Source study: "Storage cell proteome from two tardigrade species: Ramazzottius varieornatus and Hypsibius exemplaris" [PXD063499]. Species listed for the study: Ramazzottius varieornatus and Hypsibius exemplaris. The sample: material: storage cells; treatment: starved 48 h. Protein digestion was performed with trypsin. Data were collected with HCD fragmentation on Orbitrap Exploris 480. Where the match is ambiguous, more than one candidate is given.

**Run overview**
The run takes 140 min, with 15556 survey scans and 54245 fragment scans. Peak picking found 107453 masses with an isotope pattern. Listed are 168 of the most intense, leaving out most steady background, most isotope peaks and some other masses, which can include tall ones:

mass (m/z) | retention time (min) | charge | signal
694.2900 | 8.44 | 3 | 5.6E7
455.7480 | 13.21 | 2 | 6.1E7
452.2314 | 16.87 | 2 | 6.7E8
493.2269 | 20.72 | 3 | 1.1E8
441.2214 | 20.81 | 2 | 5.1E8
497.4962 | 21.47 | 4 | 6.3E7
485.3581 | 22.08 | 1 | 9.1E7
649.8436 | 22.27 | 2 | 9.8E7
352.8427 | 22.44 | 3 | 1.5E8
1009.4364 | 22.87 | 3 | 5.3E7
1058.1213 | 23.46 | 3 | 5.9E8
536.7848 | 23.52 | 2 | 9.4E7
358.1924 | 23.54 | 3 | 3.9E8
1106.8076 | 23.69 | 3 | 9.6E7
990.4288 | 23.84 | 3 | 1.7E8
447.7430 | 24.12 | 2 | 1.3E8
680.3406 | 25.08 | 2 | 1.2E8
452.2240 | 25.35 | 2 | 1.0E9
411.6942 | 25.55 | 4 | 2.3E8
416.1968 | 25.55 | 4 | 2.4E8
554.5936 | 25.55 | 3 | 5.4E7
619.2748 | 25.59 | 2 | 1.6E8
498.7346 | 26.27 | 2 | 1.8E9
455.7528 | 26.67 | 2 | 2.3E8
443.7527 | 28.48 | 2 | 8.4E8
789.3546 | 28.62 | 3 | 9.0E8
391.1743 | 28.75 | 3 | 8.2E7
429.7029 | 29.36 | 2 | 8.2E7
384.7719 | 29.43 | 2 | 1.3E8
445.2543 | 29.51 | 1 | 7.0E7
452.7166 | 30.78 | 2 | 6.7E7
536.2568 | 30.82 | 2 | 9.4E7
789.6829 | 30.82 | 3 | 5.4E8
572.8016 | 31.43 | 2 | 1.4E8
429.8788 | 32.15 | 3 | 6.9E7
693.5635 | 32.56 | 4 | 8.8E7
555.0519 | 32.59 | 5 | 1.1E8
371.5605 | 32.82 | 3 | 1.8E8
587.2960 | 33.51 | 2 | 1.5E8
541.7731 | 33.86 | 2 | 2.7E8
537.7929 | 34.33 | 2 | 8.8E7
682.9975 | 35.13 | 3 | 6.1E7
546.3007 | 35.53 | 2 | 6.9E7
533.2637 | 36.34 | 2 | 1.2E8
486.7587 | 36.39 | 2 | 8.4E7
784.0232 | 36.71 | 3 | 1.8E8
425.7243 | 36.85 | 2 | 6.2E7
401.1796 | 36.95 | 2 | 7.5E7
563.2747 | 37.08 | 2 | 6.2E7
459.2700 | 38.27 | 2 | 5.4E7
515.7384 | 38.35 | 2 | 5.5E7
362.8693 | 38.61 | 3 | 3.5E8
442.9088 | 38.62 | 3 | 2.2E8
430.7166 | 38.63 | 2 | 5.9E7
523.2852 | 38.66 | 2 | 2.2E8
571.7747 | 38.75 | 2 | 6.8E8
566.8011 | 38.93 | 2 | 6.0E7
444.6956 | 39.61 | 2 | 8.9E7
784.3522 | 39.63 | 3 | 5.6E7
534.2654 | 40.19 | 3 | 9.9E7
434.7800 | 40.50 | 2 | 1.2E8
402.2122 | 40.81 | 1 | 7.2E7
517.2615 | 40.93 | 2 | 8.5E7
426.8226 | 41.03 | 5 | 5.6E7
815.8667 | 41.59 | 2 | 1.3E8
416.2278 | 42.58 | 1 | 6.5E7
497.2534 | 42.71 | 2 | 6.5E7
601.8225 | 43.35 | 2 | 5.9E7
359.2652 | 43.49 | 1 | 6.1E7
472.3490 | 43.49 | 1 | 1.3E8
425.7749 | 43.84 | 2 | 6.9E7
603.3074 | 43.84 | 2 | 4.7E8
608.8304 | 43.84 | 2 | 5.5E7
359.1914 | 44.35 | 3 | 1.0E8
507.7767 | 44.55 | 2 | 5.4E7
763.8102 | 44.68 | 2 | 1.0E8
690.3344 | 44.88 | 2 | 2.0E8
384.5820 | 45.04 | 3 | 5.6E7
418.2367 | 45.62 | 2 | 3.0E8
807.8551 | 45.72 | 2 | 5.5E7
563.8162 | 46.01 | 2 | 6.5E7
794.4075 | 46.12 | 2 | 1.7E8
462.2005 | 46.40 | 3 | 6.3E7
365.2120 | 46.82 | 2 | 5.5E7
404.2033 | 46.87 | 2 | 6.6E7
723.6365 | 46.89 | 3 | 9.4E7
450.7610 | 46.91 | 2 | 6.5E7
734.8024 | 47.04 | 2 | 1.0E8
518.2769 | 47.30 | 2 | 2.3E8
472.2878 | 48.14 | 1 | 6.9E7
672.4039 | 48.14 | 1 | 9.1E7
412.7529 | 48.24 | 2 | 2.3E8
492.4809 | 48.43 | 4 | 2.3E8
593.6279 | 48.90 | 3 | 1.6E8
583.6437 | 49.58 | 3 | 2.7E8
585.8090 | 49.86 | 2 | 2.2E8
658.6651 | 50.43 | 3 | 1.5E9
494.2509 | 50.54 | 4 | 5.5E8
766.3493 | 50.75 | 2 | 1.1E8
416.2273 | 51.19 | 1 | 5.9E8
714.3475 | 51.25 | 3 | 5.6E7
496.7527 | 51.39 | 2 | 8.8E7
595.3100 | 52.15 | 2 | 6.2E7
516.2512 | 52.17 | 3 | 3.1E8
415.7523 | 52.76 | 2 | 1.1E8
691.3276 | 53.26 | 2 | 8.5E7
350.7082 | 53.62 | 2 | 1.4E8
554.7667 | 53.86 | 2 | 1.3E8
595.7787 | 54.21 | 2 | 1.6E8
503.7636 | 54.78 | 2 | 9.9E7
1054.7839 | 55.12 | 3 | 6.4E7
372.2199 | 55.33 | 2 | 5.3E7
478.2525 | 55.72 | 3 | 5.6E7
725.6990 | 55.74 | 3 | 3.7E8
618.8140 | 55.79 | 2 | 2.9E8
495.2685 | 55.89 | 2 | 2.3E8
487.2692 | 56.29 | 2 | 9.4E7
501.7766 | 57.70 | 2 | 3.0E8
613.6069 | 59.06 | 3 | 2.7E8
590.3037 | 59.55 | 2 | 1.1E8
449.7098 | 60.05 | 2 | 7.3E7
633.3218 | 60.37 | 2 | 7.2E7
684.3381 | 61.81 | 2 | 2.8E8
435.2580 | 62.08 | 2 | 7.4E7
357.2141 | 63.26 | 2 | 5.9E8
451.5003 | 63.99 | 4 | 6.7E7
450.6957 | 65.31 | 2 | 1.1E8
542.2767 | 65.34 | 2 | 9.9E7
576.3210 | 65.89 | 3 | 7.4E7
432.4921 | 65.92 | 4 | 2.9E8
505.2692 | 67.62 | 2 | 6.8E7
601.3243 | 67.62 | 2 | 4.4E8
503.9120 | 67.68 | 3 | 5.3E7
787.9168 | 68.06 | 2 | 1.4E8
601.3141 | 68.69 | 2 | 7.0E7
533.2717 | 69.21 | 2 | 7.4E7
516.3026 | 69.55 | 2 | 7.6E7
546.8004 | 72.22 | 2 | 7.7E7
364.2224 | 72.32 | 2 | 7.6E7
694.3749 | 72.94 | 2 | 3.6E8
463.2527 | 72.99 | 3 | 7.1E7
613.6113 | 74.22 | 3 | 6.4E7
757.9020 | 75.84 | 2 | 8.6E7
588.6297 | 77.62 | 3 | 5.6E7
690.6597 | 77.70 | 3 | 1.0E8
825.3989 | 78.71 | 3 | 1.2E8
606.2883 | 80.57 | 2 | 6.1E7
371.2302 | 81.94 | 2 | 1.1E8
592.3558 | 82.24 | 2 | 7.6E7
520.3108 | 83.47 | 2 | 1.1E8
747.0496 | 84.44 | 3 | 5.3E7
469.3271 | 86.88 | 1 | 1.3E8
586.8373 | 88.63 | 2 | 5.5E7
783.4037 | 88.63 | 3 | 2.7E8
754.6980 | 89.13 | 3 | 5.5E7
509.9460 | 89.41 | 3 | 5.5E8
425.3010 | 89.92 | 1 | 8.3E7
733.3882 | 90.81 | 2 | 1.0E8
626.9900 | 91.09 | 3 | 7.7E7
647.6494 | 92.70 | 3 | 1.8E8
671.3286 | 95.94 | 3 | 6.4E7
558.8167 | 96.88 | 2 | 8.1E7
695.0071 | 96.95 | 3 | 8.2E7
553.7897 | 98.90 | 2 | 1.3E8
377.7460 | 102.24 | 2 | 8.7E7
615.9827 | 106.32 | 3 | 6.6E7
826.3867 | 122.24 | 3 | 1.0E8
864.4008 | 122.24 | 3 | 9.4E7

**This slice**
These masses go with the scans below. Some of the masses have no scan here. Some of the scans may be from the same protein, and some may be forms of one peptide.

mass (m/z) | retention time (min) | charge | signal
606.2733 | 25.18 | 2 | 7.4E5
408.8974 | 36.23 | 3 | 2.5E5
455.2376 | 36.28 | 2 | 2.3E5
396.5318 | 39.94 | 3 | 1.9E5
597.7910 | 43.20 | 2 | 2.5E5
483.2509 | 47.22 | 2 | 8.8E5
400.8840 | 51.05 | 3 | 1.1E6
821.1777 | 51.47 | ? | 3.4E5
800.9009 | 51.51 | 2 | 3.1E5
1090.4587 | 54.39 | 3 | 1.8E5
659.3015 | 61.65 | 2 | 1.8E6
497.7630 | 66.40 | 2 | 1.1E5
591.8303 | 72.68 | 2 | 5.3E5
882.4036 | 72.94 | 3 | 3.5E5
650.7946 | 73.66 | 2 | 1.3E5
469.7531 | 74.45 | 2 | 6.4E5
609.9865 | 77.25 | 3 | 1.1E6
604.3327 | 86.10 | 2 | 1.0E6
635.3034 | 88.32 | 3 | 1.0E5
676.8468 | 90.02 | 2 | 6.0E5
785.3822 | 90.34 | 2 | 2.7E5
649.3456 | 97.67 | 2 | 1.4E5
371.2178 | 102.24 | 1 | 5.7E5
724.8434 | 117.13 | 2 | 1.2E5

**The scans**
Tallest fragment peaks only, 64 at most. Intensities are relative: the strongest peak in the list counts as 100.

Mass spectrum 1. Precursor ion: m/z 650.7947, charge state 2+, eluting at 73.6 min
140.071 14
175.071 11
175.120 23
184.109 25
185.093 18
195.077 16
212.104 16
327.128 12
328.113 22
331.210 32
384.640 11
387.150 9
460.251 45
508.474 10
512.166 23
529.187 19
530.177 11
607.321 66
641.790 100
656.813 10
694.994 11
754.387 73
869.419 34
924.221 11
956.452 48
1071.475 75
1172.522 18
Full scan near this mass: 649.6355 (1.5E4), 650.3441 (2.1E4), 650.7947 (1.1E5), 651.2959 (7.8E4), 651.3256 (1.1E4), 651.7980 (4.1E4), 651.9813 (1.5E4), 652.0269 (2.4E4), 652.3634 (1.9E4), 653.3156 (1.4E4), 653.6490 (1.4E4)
Sequence: QTDSDFFEGVR (confidence 0.99)
Assignments: 175.120 [y1]; 212.104 [b2-H2O]; 327.128 [b3-H2O]; 328.113 [b3-NH3]; 331.210 [y3]; 460.251 [y4]; 529.187 [b5-H2O]; 530.177 [b5-NH3]; 607.321 [y5]; 641.790 [prec-H2O²⁺]; 754.387 [y6]; 869.419 [y7]; 956.452 [y8]; 1071.475 [y9]; 1172.522 [y10]

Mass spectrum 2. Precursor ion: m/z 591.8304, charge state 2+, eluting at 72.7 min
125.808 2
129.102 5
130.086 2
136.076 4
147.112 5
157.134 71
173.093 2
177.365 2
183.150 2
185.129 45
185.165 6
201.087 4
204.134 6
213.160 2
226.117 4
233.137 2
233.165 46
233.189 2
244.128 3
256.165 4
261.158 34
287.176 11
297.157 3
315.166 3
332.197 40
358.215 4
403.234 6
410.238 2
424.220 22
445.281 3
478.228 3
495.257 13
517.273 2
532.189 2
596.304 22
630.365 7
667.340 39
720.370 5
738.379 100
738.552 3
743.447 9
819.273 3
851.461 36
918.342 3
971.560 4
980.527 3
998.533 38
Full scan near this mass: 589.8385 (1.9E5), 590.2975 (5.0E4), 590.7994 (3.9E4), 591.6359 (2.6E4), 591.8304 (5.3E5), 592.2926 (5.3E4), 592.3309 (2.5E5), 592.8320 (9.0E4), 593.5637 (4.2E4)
Sequence: AIFIAATAYGGK (confidence 0.99)
Assignments: 129.102 [y1-H2O]; 130.086 [y1-NH3]; 136.076 [Y immonium]; 147.112 [y1]; 157.134 [a2]; 173.093 [int(AT)]; 185.129 [b2]; 204.134 [y2]; 244.128 [y3-NH3]; 256.165 [int(IAA)]; 261.158 [y3]; 315.166 [int(AATA)]; 332.197 [b3]; 403.234 [int(FIAA)]; 424.220 [y4]; 445.281 [b4]; 478.228 [y5-NH3]; 495.257 [y5]; 596.304 [y6]; 667.340 [y7]; 720.370 [y8-H2O]; 738.379 [y8]; 851.461 [y9]; 980.527 [y10-H2O]; 998.533 [y10]

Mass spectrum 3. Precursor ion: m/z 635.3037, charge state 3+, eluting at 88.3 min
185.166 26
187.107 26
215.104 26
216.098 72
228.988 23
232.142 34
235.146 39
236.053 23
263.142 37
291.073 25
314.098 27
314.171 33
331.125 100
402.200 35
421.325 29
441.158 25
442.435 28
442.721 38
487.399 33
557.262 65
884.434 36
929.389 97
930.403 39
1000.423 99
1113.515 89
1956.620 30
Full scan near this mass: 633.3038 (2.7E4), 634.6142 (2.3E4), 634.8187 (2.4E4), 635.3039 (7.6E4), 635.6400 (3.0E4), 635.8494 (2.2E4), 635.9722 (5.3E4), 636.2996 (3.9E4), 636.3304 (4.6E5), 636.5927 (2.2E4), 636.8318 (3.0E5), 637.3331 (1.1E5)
Sequence: SQDVVYVLAGCAHDVDGR (confidence 0.90)
Assignments: 215.104 [y4-NH3²⁺]; 216.098 [b2]; 232.142 [y2]; 314.098 [b3-NH3]; 314.171 [int(DVV)]; 331.125 [b3]; 557.262 [y11²⁺]; 929.389 [y9]; 1000.423 [y10]; 1113.515 [y11]

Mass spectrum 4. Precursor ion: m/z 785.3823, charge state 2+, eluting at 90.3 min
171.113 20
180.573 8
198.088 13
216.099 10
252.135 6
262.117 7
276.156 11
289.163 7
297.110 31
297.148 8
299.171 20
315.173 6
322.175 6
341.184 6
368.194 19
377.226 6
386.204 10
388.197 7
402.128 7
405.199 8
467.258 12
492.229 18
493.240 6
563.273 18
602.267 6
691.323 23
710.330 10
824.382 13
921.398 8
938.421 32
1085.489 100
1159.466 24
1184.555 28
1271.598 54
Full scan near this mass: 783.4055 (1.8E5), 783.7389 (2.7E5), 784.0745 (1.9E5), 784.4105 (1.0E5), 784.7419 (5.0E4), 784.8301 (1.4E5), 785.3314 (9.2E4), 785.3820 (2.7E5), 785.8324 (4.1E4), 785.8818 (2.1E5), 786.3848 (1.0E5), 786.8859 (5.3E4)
Sequence: GLQSVFNNFASEEK (confidence 0.99)
Assignments: 171.113 [b2]; 198.088 [int(QS-H2O)]; 216.099 [int(QS)]; 262.117 [int(FN)]; 276.156 [y2]; 299.171 [b3]; 368.194 [b4-H2O]; 386.204 [b4]; 405.199 [y3]; 467.258 [b5-H2O]; 492.229 [y4]; 563.273 [y5]; 691.323 [y12-H2O²⁺]; 710.330 [y6]; 824.382 [y7]; 921.398 [y8-NH3]; 938.421 [y8]; 1085.489 [y9]; 1184.555 [y10]; 1271.598 [y11]

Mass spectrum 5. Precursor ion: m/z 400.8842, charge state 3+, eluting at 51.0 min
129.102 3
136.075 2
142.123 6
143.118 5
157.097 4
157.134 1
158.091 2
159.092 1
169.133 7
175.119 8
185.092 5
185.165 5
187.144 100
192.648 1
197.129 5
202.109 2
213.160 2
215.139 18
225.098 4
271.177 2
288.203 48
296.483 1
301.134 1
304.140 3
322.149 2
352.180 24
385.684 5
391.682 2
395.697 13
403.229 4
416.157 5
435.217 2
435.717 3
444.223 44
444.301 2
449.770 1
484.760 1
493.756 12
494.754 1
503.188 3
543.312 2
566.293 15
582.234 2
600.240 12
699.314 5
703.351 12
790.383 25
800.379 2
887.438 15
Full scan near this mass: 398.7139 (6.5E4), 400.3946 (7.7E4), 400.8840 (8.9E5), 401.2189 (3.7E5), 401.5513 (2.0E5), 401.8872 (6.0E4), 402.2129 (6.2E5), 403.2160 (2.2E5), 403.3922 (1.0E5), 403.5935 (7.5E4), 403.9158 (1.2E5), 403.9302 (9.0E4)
Sequence: TIVPSHYDLR (confidence 0.99)
Assignments: 136.075 [Y immonium]; 157.097 [int(PS-CO)]; 158.091 [y1-NH3]; 175.119 [y1]; 185.092 [int(PS)]; 185.165 [int(IV-CO)]; 187.144 [a2]; 197.129 [b2-H2O]; 213.160 [int(IV)]; 215.139 [b2]; 225.098 [int(SH)]; 271.177 [y2-NH3]; 288.203 [y2]; 296.483 [y7³⁺]; 304.140 [int(PSH-H2O)]; 322.149 [int(PSH)]; 352.180 [y5²⁺]; 395.697 [y6²⁺]; 403.229 [y3]; 416.157 [int(HYD)]; 435.217 [y7-H2O²⁺]; 435.717 [y7-H2O²⁺ M+1]; 444.223 [y7²⁺]; 493.756 [y8²⁺]; 503.188 [int(SHYD)]; 566.293 [y4]; 600.240 [int(PSHYD)]; 703.351 [y5]; 790.383 [y6]; 887.438 [y7]

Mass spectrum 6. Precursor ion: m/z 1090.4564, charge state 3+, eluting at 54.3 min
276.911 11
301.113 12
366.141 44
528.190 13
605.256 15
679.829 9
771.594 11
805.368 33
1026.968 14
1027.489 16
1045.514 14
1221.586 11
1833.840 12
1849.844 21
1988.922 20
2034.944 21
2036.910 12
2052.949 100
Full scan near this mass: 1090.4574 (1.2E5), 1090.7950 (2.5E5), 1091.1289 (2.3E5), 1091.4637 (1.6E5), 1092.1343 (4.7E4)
Sequence: unidentified

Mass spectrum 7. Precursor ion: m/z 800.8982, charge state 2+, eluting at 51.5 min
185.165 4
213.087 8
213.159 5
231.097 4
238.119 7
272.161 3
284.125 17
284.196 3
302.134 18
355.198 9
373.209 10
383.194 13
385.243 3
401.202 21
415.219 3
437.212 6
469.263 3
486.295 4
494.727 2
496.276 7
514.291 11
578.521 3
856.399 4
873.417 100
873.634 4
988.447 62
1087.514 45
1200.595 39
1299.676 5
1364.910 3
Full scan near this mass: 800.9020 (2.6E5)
Sequence: ETAVLVDPNNSSAAGR (confidence 0.90)
Assignments: 185.165 [int(VL-CO)]; 213.087 [b2-H2O]; 213.159 [int(VL)]; 231.097 [b2]; 272.161 [int(TAV)]; 284.125 [b3-H2O]; 284.196 [int(AVL)]; 302.134 [b3]; 373.209 [a4]; 383.194 [b4-H2O]; 385.243 [int(TAVL)]; 401.202 [b4]; 437.212 [y9²⁺]; 486.295 [a5]; 494.727 [y10²⁺]; 496.276 [b5-H2O]; 514.291 [b5]; 856.399 [y9-NH3]; 873.417 [y9]; 988.447 [y10]; 1087.514 [y11]; 1200.595 [y12]; 1299.676 [y13]

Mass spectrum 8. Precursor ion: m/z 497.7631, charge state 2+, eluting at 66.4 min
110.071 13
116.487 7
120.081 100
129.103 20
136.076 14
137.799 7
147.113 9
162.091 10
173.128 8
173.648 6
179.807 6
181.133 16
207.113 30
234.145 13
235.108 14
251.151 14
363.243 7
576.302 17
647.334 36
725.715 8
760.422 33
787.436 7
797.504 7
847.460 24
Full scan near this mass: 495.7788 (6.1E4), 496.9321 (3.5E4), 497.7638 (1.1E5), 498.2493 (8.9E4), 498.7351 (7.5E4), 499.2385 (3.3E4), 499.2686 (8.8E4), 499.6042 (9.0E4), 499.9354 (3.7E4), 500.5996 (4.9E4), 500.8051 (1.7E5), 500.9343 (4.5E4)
Sequence: FSLADNLSK (confidence 0.95)
Assignments: 120.081 [F immonium]; 129.103 [y1-H2O]; 147.113 [y1]; 207.113 [a2]; 234.145 [y2]; 235.108 [b2]; 576.302 [y5]; 647.334 [y6]; 760.422 [y7]; 847.460 [y8]

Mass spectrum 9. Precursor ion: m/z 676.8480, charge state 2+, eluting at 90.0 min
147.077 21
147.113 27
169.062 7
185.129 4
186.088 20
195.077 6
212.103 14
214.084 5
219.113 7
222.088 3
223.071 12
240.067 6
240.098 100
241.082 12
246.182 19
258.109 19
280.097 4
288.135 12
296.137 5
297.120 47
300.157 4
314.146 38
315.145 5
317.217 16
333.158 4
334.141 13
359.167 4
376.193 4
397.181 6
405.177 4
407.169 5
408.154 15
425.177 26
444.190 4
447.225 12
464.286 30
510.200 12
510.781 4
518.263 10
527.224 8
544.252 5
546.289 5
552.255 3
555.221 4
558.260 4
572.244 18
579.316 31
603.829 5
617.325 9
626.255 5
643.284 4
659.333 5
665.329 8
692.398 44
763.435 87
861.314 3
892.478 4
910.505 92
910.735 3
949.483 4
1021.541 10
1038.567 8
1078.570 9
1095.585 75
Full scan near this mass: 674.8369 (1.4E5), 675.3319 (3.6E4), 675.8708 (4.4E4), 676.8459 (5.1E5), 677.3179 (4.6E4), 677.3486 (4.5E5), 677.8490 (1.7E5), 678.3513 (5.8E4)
Sequence: EQGQFALDFAVK (confidence 0.99)
Assignments: 147.113 [y1]; 185.129 [int(AL)]; 186.088 [int(QG)]; 219.113 [int(FA)]; 240.098 [b2-H2O]; 241.082 [b2-NH3]; 246.182 [y2]; 258.109 [b2]; 297.120 [b3-H2O]; 300.157 [int(ALD)]; 314.146 [int(QGQ)]; 317.217 [y3]; 333.158 [int(GQF)]; 334.141 [int(DFA)]; 425.177 [b4-H2O]; 447.225 [int(FALD)]; 464.286 [y4]; 510.781 [y9-H2O²⁺]; 572.244 [b5-H2O]; 579.316 [y5]; 643.284 [b6-H2O]; 692.398 [y6]; 763.435 [y7]; 910.505 [y8]; 1021.541 [y9-NH3]; 1038.567 [y9]; 1095.585 [y10]

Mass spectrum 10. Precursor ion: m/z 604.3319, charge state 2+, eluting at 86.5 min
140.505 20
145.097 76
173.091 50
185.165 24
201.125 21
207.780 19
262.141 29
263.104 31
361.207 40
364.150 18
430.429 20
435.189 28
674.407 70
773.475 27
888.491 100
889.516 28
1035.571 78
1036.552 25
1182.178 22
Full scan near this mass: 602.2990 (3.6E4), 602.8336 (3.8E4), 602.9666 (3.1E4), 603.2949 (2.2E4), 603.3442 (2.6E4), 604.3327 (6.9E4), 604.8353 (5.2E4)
Sequence: ATFDVTLVVDK (confidence 0.99)
Assignments: 145.097 [a2]; 173.091 [b2]; 262.141 [y2]; 263.104 [int(FD)]; 361.207 [y3]; 364.150 [int(TFD)]; 435.189 [b4]; 674.407 [y6]; 773.475 [y7]; 888.491 [y8]; 1035.571 [y9]

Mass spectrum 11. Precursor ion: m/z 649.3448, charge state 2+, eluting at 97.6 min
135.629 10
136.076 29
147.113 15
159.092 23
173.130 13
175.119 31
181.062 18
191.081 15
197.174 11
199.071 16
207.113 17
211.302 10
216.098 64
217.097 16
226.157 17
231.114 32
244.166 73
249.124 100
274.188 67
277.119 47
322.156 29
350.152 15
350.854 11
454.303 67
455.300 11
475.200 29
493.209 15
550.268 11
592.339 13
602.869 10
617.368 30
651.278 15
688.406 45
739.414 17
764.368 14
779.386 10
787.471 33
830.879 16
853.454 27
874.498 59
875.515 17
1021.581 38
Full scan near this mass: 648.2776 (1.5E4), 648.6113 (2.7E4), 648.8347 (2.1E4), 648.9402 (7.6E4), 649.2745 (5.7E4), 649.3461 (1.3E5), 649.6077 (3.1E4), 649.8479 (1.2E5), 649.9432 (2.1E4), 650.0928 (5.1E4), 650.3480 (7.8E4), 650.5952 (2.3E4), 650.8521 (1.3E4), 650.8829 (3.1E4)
Sequence: EFFSVAYPLPK (confidence 0.99)
Assignments: 136.076 [Y immonium]; 147.113 [y1]; 226.157 [y2-H2O]; 244.166 [y2]; 249.124 [a2]; 277.119 [b2]; 454.303 [y4]; 493.209 [b4-H2O]; 617.368 [y5]; 688.406 [y6]; 787.471 [y7]; 874.498 [y8]; 1021.581 [y9]

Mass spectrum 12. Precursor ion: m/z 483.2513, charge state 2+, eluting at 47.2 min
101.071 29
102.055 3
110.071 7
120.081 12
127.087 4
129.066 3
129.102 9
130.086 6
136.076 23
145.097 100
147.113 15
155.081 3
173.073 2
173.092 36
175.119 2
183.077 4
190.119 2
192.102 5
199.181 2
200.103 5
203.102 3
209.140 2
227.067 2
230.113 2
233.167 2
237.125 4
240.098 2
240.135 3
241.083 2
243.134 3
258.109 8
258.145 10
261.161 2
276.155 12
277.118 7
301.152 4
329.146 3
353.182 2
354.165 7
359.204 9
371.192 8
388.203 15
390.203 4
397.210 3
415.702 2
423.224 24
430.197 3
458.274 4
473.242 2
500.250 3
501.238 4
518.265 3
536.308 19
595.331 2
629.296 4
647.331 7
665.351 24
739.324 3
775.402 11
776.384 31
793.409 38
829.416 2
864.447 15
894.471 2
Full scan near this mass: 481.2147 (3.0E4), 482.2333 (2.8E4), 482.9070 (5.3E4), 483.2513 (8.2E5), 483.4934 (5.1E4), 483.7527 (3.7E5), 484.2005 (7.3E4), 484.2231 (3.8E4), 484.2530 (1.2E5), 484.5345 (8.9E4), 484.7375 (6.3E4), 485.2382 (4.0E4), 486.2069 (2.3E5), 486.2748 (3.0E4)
Sequence: TAQELFEK (confidence 0.99)
Assignments: 101.071 [Q immonium]; 102.055 [E immonium]; 120.081 [F immonium]; 129.102 [y1-H2O]; 130.086 [y1-NH3]; 145.097 [a2]; 147.113 [y1]; 155.081 [b2-H2O]; 173.092 [b2]; 200.103 [int(AQ)]; 230.113 [int(QE-CO)]; 233.167 [int(LF-CO)]; 240.098 [int(QE-H2O)]; 243.134 [int(EL)]; 258.109 [int(QE)]; 258.145 [y2-H2O]; 261.161 [int(LF)]; 276.155 [y2]; 277.118 [int(FE)]; 301.152 [b3]; 329.146 [int(AQE)]; 353.182 [int(QEL-H2O)]; 371.192 [int(QEL)]; 388.203 [y6-H2O²⁺]; 390.203 [int(ELF)]; 397.210 [y6²⁺]; 423.224 [y3]; 430.197 [b4]; 536.308 [y4]; 665.351 [y5]; 775.402 [y6-H2O]; 776.384 [y6-NH3]; 793.409 [y6]; 864.447 [y7]

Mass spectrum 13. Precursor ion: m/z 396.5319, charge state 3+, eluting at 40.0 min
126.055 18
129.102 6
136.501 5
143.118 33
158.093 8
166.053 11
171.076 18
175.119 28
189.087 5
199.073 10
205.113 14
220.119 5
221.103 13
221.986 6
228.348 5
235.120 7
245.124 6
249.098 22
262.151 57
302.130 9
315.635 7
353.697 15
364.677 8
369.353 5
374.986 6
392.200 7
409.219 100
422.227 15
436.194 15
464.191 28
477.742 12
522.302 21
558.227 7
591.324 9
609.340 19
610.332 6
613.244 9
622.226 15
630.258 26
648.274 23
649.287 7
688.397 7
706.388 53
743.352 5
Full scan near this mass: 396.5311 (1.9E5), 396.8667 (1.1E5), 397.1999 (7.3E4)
Sequence: ESQHPSLFSR (confidence 0.99)
Assignments: 158.093 [y1-NH3]; 175.119 [y1]; 189.087 [a2]; 199.073 [b2-H2O]; 205.113 [y3²⁺]; 235.120 [int(HP)]; 245.124 [y2-NH3]; 262.151 [y2]; 353.697 [y6²⁺]; 409.219 [y3]; 422.227 [y7²⁺]; 464.191 [b4-H2O]; 477.742 [y8-NH3²⁺]; 522.302 [y4]; 591.324 [y5-H2O]; 609.340 [y5]; 648.274 [b6-H2O]; 706.388 [y6]

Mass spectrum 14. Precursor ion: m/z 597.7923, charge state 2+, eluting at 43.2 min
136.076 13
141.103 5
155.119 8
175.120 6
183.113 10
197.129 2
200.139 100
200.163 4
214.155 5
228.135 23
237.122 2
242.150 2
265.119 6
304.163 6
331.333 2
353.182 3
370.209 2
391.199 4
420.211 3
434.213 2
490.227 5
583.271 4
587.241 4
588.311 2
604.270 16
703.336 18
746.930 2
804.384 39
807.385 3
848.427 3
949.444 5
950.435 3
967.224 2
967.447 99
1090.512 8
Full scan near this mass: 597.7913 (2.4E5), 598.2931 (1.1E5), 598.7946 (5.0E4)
Sequence: NIYTVNGEER (confidence 0.99)
Assignments: 136.076 [Y immonium]; 175.120 [y1]; 200.139 [a2]; 228.135 [b2]; 237.122 [int(YT-CO)]; 265.119 [int(YT)]; 304.163 [y2]; 391.199 [b3]; 490.227 [y4]; 587.241 [y5-NH3]; 604.270 [y5]; 703.336 [y6]; 804.384 [y7]; 949.444 [y8-H2O]; 967.447 [y8]

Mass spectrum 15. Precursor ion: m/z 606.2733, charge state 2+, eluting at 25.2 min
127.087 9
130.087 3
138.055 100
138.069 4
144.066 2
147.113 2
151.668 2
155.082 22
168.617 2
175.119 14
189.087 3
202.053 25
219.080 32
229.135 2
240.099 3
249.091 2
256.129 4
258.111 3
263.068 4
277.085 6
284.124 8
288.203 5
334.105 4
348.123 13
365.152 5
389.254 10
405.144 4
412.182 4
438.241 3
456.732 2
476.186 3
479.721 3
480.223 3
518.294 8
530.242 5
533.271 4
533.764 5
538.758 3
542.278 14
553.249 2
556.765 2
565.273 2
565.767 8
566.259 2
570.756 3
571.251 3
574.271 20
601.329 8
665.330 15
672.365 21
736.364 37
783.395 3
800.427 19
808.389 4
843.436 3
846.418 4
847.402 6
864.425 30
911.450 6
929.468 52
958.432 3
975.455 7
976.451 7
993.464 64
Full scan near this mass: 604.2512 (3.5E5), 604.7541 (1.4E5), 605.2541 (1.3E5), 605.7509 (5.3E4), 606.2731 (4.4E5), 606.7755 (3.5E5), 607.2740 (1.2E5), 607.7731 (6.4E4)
Sequence: AM[+15.9949]EQAM[+15.9949]ETIR (confidence 0.99)
Assignments: 155.082 [b2-CH4SO]; 175.119 [y1]; 219.080 [b2]; 284.124 [b3-CH4SO]; 288.203 [y2]; 348.123 [b3]; 389.254 [y3]; 405.144 [int(M[+15.9949]EQ)]; 412.182 [b4-CH4SO]; 476.186 [b4]; 518.294 [y4]; 538.758 [y9-CH4SO²⁺]; 570.756 [y9²⁺]; 574.271 [prec-CH4SO²⁺]; 601.329 [y5-CH4SO]; 665.330 [y5]; 672.365 [y6-CH4SO]; 736.364 [y6]; 800.427 [y7-CH4SO]; 846.418 [y7-H2O]; 847.402 [y7-NH3]; 864.425 [y7]; 929.468 [y8-CH4SO]; 975.455 [y8-H2O]; 976.451 [y8-NH3]; 993.464 [y8]

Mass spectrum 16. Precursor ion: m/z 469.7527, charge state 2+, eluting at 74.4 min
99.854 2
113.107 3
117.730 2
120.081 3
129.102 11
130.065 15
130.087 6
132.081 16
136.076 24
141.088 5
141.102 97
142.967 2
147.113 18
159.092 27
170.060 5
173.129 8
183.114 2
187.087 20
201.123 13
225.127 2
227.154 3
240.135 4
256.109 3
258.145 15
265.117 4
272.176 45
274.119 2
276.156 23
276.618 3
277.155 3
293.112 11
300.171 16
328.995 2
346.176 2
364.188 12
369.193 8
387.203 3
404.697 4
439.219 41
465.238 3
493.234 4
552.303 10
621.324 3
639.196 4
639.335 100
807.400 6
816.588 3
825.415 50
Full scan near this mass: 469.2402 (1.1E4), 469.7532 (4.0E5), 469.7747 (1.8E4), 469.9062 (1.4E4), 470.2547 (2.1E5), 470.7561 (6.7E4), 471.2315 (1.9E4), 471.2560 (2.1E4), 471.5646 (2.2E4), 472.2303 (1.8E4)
Sequence: LWSLYEK (confidence 0.99)
Assignments: 129.102 [y1-H2O]; 130.087 [y1-NH3]; 136.076 [Y immonium]; 147.113 [y1]; 159.092 [W immonium]; 173.129 [int(SL-CO)]; 183.114 [int(SL-H2O)]; 201.123 [int(SL)]; 256.109 [int(WS-H2O)]; 258.145 [y2-H2O]; 265.117 [int(YE-CO)]; 272.176 [a2]; 274.119 [int(WS)]; 276.156 [y2]; 277.155 [int(LY)]; 293.112 [int(YE)]; 300.171 [b2]; 346.176 [int(SLY-H2O)]; 364.188 [int(SLY)]; 369.193 [b3-H2O]; 387.203 [b3]; 404.697 [y6-NH3²⁺]; 439.219 [y3]; 552.303 [y4]; 621.324 [y5-H2O]; 639.335 [y5]; 807.400 [y6-H2O]; 825.415 [y6]

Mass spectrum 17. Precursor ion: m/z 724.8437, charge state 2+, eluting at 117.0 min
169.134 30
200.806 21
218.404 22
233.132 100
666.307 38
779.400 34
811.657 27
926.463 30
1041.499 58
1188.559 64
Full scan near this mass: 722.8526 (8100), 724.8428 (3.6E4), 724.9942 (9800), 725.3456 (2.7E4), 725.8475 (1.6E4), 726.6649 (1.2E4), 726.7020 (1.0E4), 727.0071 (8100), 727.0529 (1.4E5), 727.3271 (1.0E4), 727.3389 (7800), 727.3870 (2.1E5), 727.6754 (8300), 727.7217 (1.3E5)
Sequence: M[+15.9949]LFDFLGEEGFK (confidence 0.90)
Assignments: 233.132 [a2]; 666.307 [y6]; 779.400 [y7]; 926.463 [y8]; 1041.499 [y9]; 1188.559 [y10]

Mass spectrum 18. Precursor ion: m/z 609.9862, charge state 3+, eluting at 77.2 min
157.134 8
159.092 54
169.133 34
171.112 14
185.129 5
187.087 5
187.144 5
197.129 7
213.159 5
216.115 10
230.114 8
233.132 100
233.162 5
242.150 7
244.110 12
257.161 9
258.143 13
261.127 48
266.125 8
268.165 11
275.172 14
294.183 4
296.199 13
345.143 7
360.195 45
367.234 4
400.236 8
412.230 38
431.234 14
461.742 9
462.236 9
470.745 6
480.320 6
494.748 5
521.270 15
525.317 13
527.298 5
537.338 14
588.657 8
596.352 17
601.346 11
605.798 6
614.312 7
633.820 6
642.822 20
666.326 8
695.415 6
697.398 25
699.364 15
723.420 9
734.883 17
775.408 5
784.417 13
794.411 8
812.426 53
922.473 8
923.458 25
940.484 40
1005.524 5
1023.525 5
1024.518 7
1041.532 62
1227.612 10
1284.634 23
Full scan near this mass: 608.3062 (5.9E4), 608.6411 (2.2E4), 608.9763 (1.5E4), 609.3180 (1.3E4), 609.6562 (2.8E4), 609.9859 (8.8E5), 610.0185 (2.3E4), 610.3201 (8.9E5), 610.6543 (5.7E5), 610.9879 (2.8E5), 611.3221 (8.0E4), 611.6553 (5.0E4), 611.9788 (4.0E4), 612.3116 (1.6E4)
Sequence: M[+15.9949]LVALGWTQDTALHQK (confidence 0.99)
Assignments: 157.134 [int(AL-CO)]; 159.092 [W immonium]; 171.112 [int(VA)]; 185.129 [int(AL)]; 197.129 [b2-CH4SO]; 213.159 [int(LV)]; 216.115 [int(GW-CO)]; 230.114 [int(TQ)]; 233.132 [a2]; 242.150 [int(ALG)]; 244.110 [int(GW)]; 257.161 [y2-H2O]; 258.143 [y2-NH3]; 261.127 [b2]; 266.125 [int(HQ)]; 275.172 [y2]; 296.199 [b3-CH4SO]; 345.143 [int(TQD)]; 360.195 [b3]; 367.234 [b4-CH4SO]; 412.230 [y3]; 431.234 [b4]; 461.742 [y8-H2O²⁺]; 462.236 [y8-NH3²⁺]; 470.745 [y8²⁺]; 480.320 [b5-CH4SO]; 521.270 [y9²⁺]; 525.317 [y4]; 537.338 [b6-CH4SO]; 588.657 [prec-CH4SO³⁺]; 596.352 [y5]; 605.798 [y10-NH3²⁺]; 614.312 [y10²⁺]; 633.820 [y11-H2O²⁺]; 642.822 [y11²⁺]; 697.398 [y6]; 699.364 [y12²⁺]; 723.420 [b7-CH4SO]; 734.883 [y13²⁺]; 775.408 [y14-H2O²⁺]; 784.417 [y14²⁺]; 794.411 [y7-H2O]; 812.426 [y7]; 922.473 [y8-H2O]; 923.458 [y8-NH3]; 940.484 [y8]; 1023.525 [y9-H2O]; 1041.532 [y9]; 1227.612 [y10]; 1284.634 [y11]

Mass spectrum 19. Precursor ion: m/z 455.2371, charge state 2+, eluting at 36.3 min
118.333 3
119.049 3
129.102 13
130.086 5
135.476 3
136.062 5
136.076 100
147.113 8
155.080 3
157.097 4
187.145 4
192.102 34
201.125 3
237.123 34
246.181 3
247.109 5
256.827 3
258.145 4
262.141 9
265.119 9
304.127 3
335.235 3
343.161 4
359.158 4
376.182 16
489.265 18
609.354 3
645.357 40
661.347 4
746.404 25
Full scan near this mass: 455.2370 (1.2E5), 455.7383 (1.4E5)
Sequence: YTGVLNDK (confidence 0.98)
Assignments: 129.102 [y1-H2O]; 130.086 [y1-NH3]; 136.076 [Y immonium]; 147.113 [y1]; 157.097 [int(GV)]; 237.123 [a2]; 247.109 [b2-H2O]; 258.145 [int(TGV)]; 262.141 [y2]; 265.119 [b2]; 304.127 [b3-H2O]; 343.161 [int(LND)]; 359.158 [y3-NH3]; 376.182 [y3]; 489.265 [y4]; 645.357 [y6]; 746.404 [y7]

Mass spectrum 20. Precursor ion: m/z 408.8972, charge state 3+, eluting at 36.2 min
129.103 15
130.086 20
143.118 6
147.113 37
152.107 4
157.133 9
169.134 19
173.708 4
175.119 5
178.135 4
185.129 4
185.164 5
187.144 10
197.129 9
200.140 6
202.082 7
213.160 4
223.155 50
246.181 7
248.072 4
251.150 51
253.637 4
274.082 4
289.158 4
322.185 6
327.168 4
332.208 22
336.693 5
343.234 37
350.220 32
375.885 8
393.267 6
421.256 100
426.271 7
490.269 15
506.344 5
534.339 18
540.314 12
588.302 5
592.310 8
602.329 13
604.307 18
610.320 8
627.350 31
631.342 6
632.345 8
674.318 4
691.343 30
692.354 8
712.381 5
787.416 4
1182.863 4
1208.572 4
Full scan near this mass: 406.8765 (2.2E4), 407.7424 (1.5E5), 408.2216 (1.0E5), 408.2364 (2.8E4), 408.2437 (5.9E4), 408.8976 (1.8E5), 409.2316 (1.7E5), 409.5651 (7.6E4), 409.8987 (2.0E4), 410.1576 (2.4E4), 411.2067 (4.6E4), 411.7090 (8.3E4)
Sequence: HIVALSNM[+15.9949]PVK (confidence 0.60); alternatively HLVALSNM[+15.9949]PVK (confidence 0.35)
Leucine and isoleucine cannot be told apart here.
Assignments, assuming the first: 129.103 [y1-H2O]; 130.086 [y1-NH3]; 147.113 [y1]; 157.133 [int(AL-CO)]; 169.134 [int(PV-CO)]; 185.129 [int(AL)]; 185.164 [int(IV-CO)]; 197.129 [int(PV)]; 202.082 [int(SN)]; 213.160 [int(IV)]; 223.155 [a2]; 246.181 [y2]; 251.150 [b2]; 332.208 [b3-H2O]; 343.234 [y3]; 350.220 [b3]; 421.256 [b4]; 426.271 [y4-CH4SO]; 490.269 [y4]; 506.344 [a5]; 534.339 [b5]; 540.314 [y5-CH4SO]; 604.307 [y5]; 627.350 [y6-CH4SO]; 674.318 [y6-NH3]; 691.343 [y6]

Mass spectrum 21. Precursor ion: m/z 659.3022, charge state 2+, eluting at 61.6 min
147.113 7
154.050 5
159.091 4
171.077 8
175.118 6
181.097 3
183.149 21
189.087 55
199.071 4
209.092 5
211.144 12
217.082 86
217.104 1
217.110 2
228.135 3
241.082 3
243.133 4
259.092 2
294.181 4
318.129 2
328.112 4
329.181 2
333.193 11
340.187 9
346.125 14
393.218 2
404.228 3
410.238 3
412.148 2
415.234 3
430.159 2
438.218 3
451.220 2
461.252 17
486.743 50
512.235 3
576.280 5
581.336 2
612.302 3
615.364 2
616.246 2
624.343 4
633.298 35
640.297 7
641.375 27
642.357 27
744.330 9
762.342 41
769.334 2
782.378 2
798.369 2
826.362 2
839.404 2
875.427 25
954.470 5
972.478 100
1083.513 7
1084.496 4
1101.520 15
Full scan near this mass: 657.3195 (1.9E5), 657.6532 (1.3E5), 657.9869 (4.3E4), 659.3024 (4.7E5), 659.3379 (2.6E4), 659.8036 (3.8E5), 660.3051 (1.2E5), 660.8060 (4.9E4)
Sequence: SEEPLEGDGAWK (confidence 0.99)
Assignments: 147.113 [y1]; 159.091 [W immonium]; 183.149 [int(PL-CO)]; 189.087 [a2]; 199.071 [b2-H2O]; 211.144 [int(PL)]; 217.082 [b2]; 241.082 [int(EE-H2O)]; 243.133 [int(LE)]; 259.092 [int(EE)]; 318.129 [a3]; 328.112 [b3-H2O]; 333.193 [y2]; 340.187 [int(EPL)]; 346.125 [b3]; 404.228 [y3]; 438.218 [y8²⁺]; 461.252 [y4]; 486.743 [y9²⁺]; 512.235 [int(PLEGD)]; 576.280 [y5]; 633.298 [y6]; 744.330 [y7-H2O]; 762.342 [y7]; 875.427 [y8]; 954.470 [y9-H2O]; 972.478 [y9]; 1083.513 [y10-H2O]; 1084.496 [y10-NH3]; 1101.520 [y10]

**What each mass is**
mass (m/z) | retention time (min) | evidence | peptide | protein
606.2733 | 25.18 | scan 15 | AM[+15.9949]EQAM[+15.9949]ETIR | Aminopeptidase (A0A1D1VRB1)
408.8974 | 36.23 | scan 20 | HIVALSNM[+15.9949]PVK (I or L uncertain) | Aminopeptidase (A0A1D1VRB1)
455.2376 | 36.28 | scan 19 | YTGVLNDK | Aminopeptidase (A0A1D1VRB1)
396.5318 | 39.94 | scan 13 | ESQHPSLFSR | Aminopeptidase (A0A1D1VRB1)
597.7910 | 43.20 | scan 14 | NIYTVNGEER | Aminopeptidase (A0A1D1VRB1)
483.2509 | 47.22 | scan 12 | TAQELFEK | Aminopeptidase (A0A1D1VRB1)
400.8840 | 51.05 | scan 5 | TIVPSHYDLR | Aminopeptidase (A0A1D1VRB1)
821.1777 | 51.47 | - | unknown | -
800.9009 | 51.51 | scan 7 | ETAVLVDPNNSSAAGR | Aminopeptidase (A0A1D1VRB1)
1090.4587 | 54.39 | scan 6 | unknown | -
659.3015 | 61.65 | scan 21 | SEEPLEGDGAWK | Aminopeptidase (A0A1D1VRB1)
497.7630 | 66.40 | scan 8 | FSLADNLSK | 3-hydroxyisobutyryl-CoA hydrolase, mitochondrial (A0A1D1W1I8)
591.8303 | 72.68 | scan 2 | AIFIAATAYGGK | Aminopeptidase (A0A1D1VRB1)
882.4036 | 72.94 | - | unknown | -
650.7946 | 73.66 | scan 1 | QTDSDFFEGVR | 3-hydroxyisobutyryl-CoA hydrolase, mitochondrial (A0A1D1W1I8)
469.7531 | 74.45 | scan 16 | LWSLYEK | Aminopeptidase (A0A1D1VRB1)
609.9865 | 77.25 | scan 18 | M[+15.9949]LVALGWTQDTALHQK | Aminopeptidase (A0A1D1VRB1)
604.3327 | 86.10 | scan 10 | ATFDVTLVVDK | Aminopeptidase (A0A1D1VRB1)
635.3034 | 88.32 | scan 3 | SQDVVYVLAGCAHDVDGR | Aminopeptidase (A0A1D1VRB1)
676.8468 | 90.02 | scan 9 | EQGQFALDFAVK | Aminopeptidase (A0A1D1VRB1)
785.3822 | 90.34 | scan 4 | GLQSVFNNFASEEK | Aminopeptidase (A0A1D1VRB1)
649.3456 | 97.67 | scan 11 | EFFSVAYPLPK | Aminopeptidase (A0A1D1VRB1)
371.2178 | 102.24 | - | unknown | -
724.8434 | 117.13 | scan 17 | M[+15.9949]LFDFLGEEGFK | Aminopeptidase (A0A1D1VRB1)

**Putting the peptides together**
- Scans 1 and 8: 2 peptides of 3-hydroxyisobutyryl-CoA hydrolase, mitochondrial (RvY_15381-1, A0A1D1W1I8). These scans cover residues 264-272 and 343-353 of its 395 residues.
- Scans 2, 3, 4, 5, 7, 9, 10, 11, 12, 13, 14, 15, 16, 17, 18, 19, 20 and 21: 18 peptides of Aminopeptidase (RvY_13252-1, A0A1D1VRB1). These scans cover residues 106-115, 197-204, 211-220, 246-279, 324-335, 342-352, 376-391, 495-506, 775-782, 797-808, 814-820, 830-845, 857-874, 890-913 and 932-941 of its 965 residues.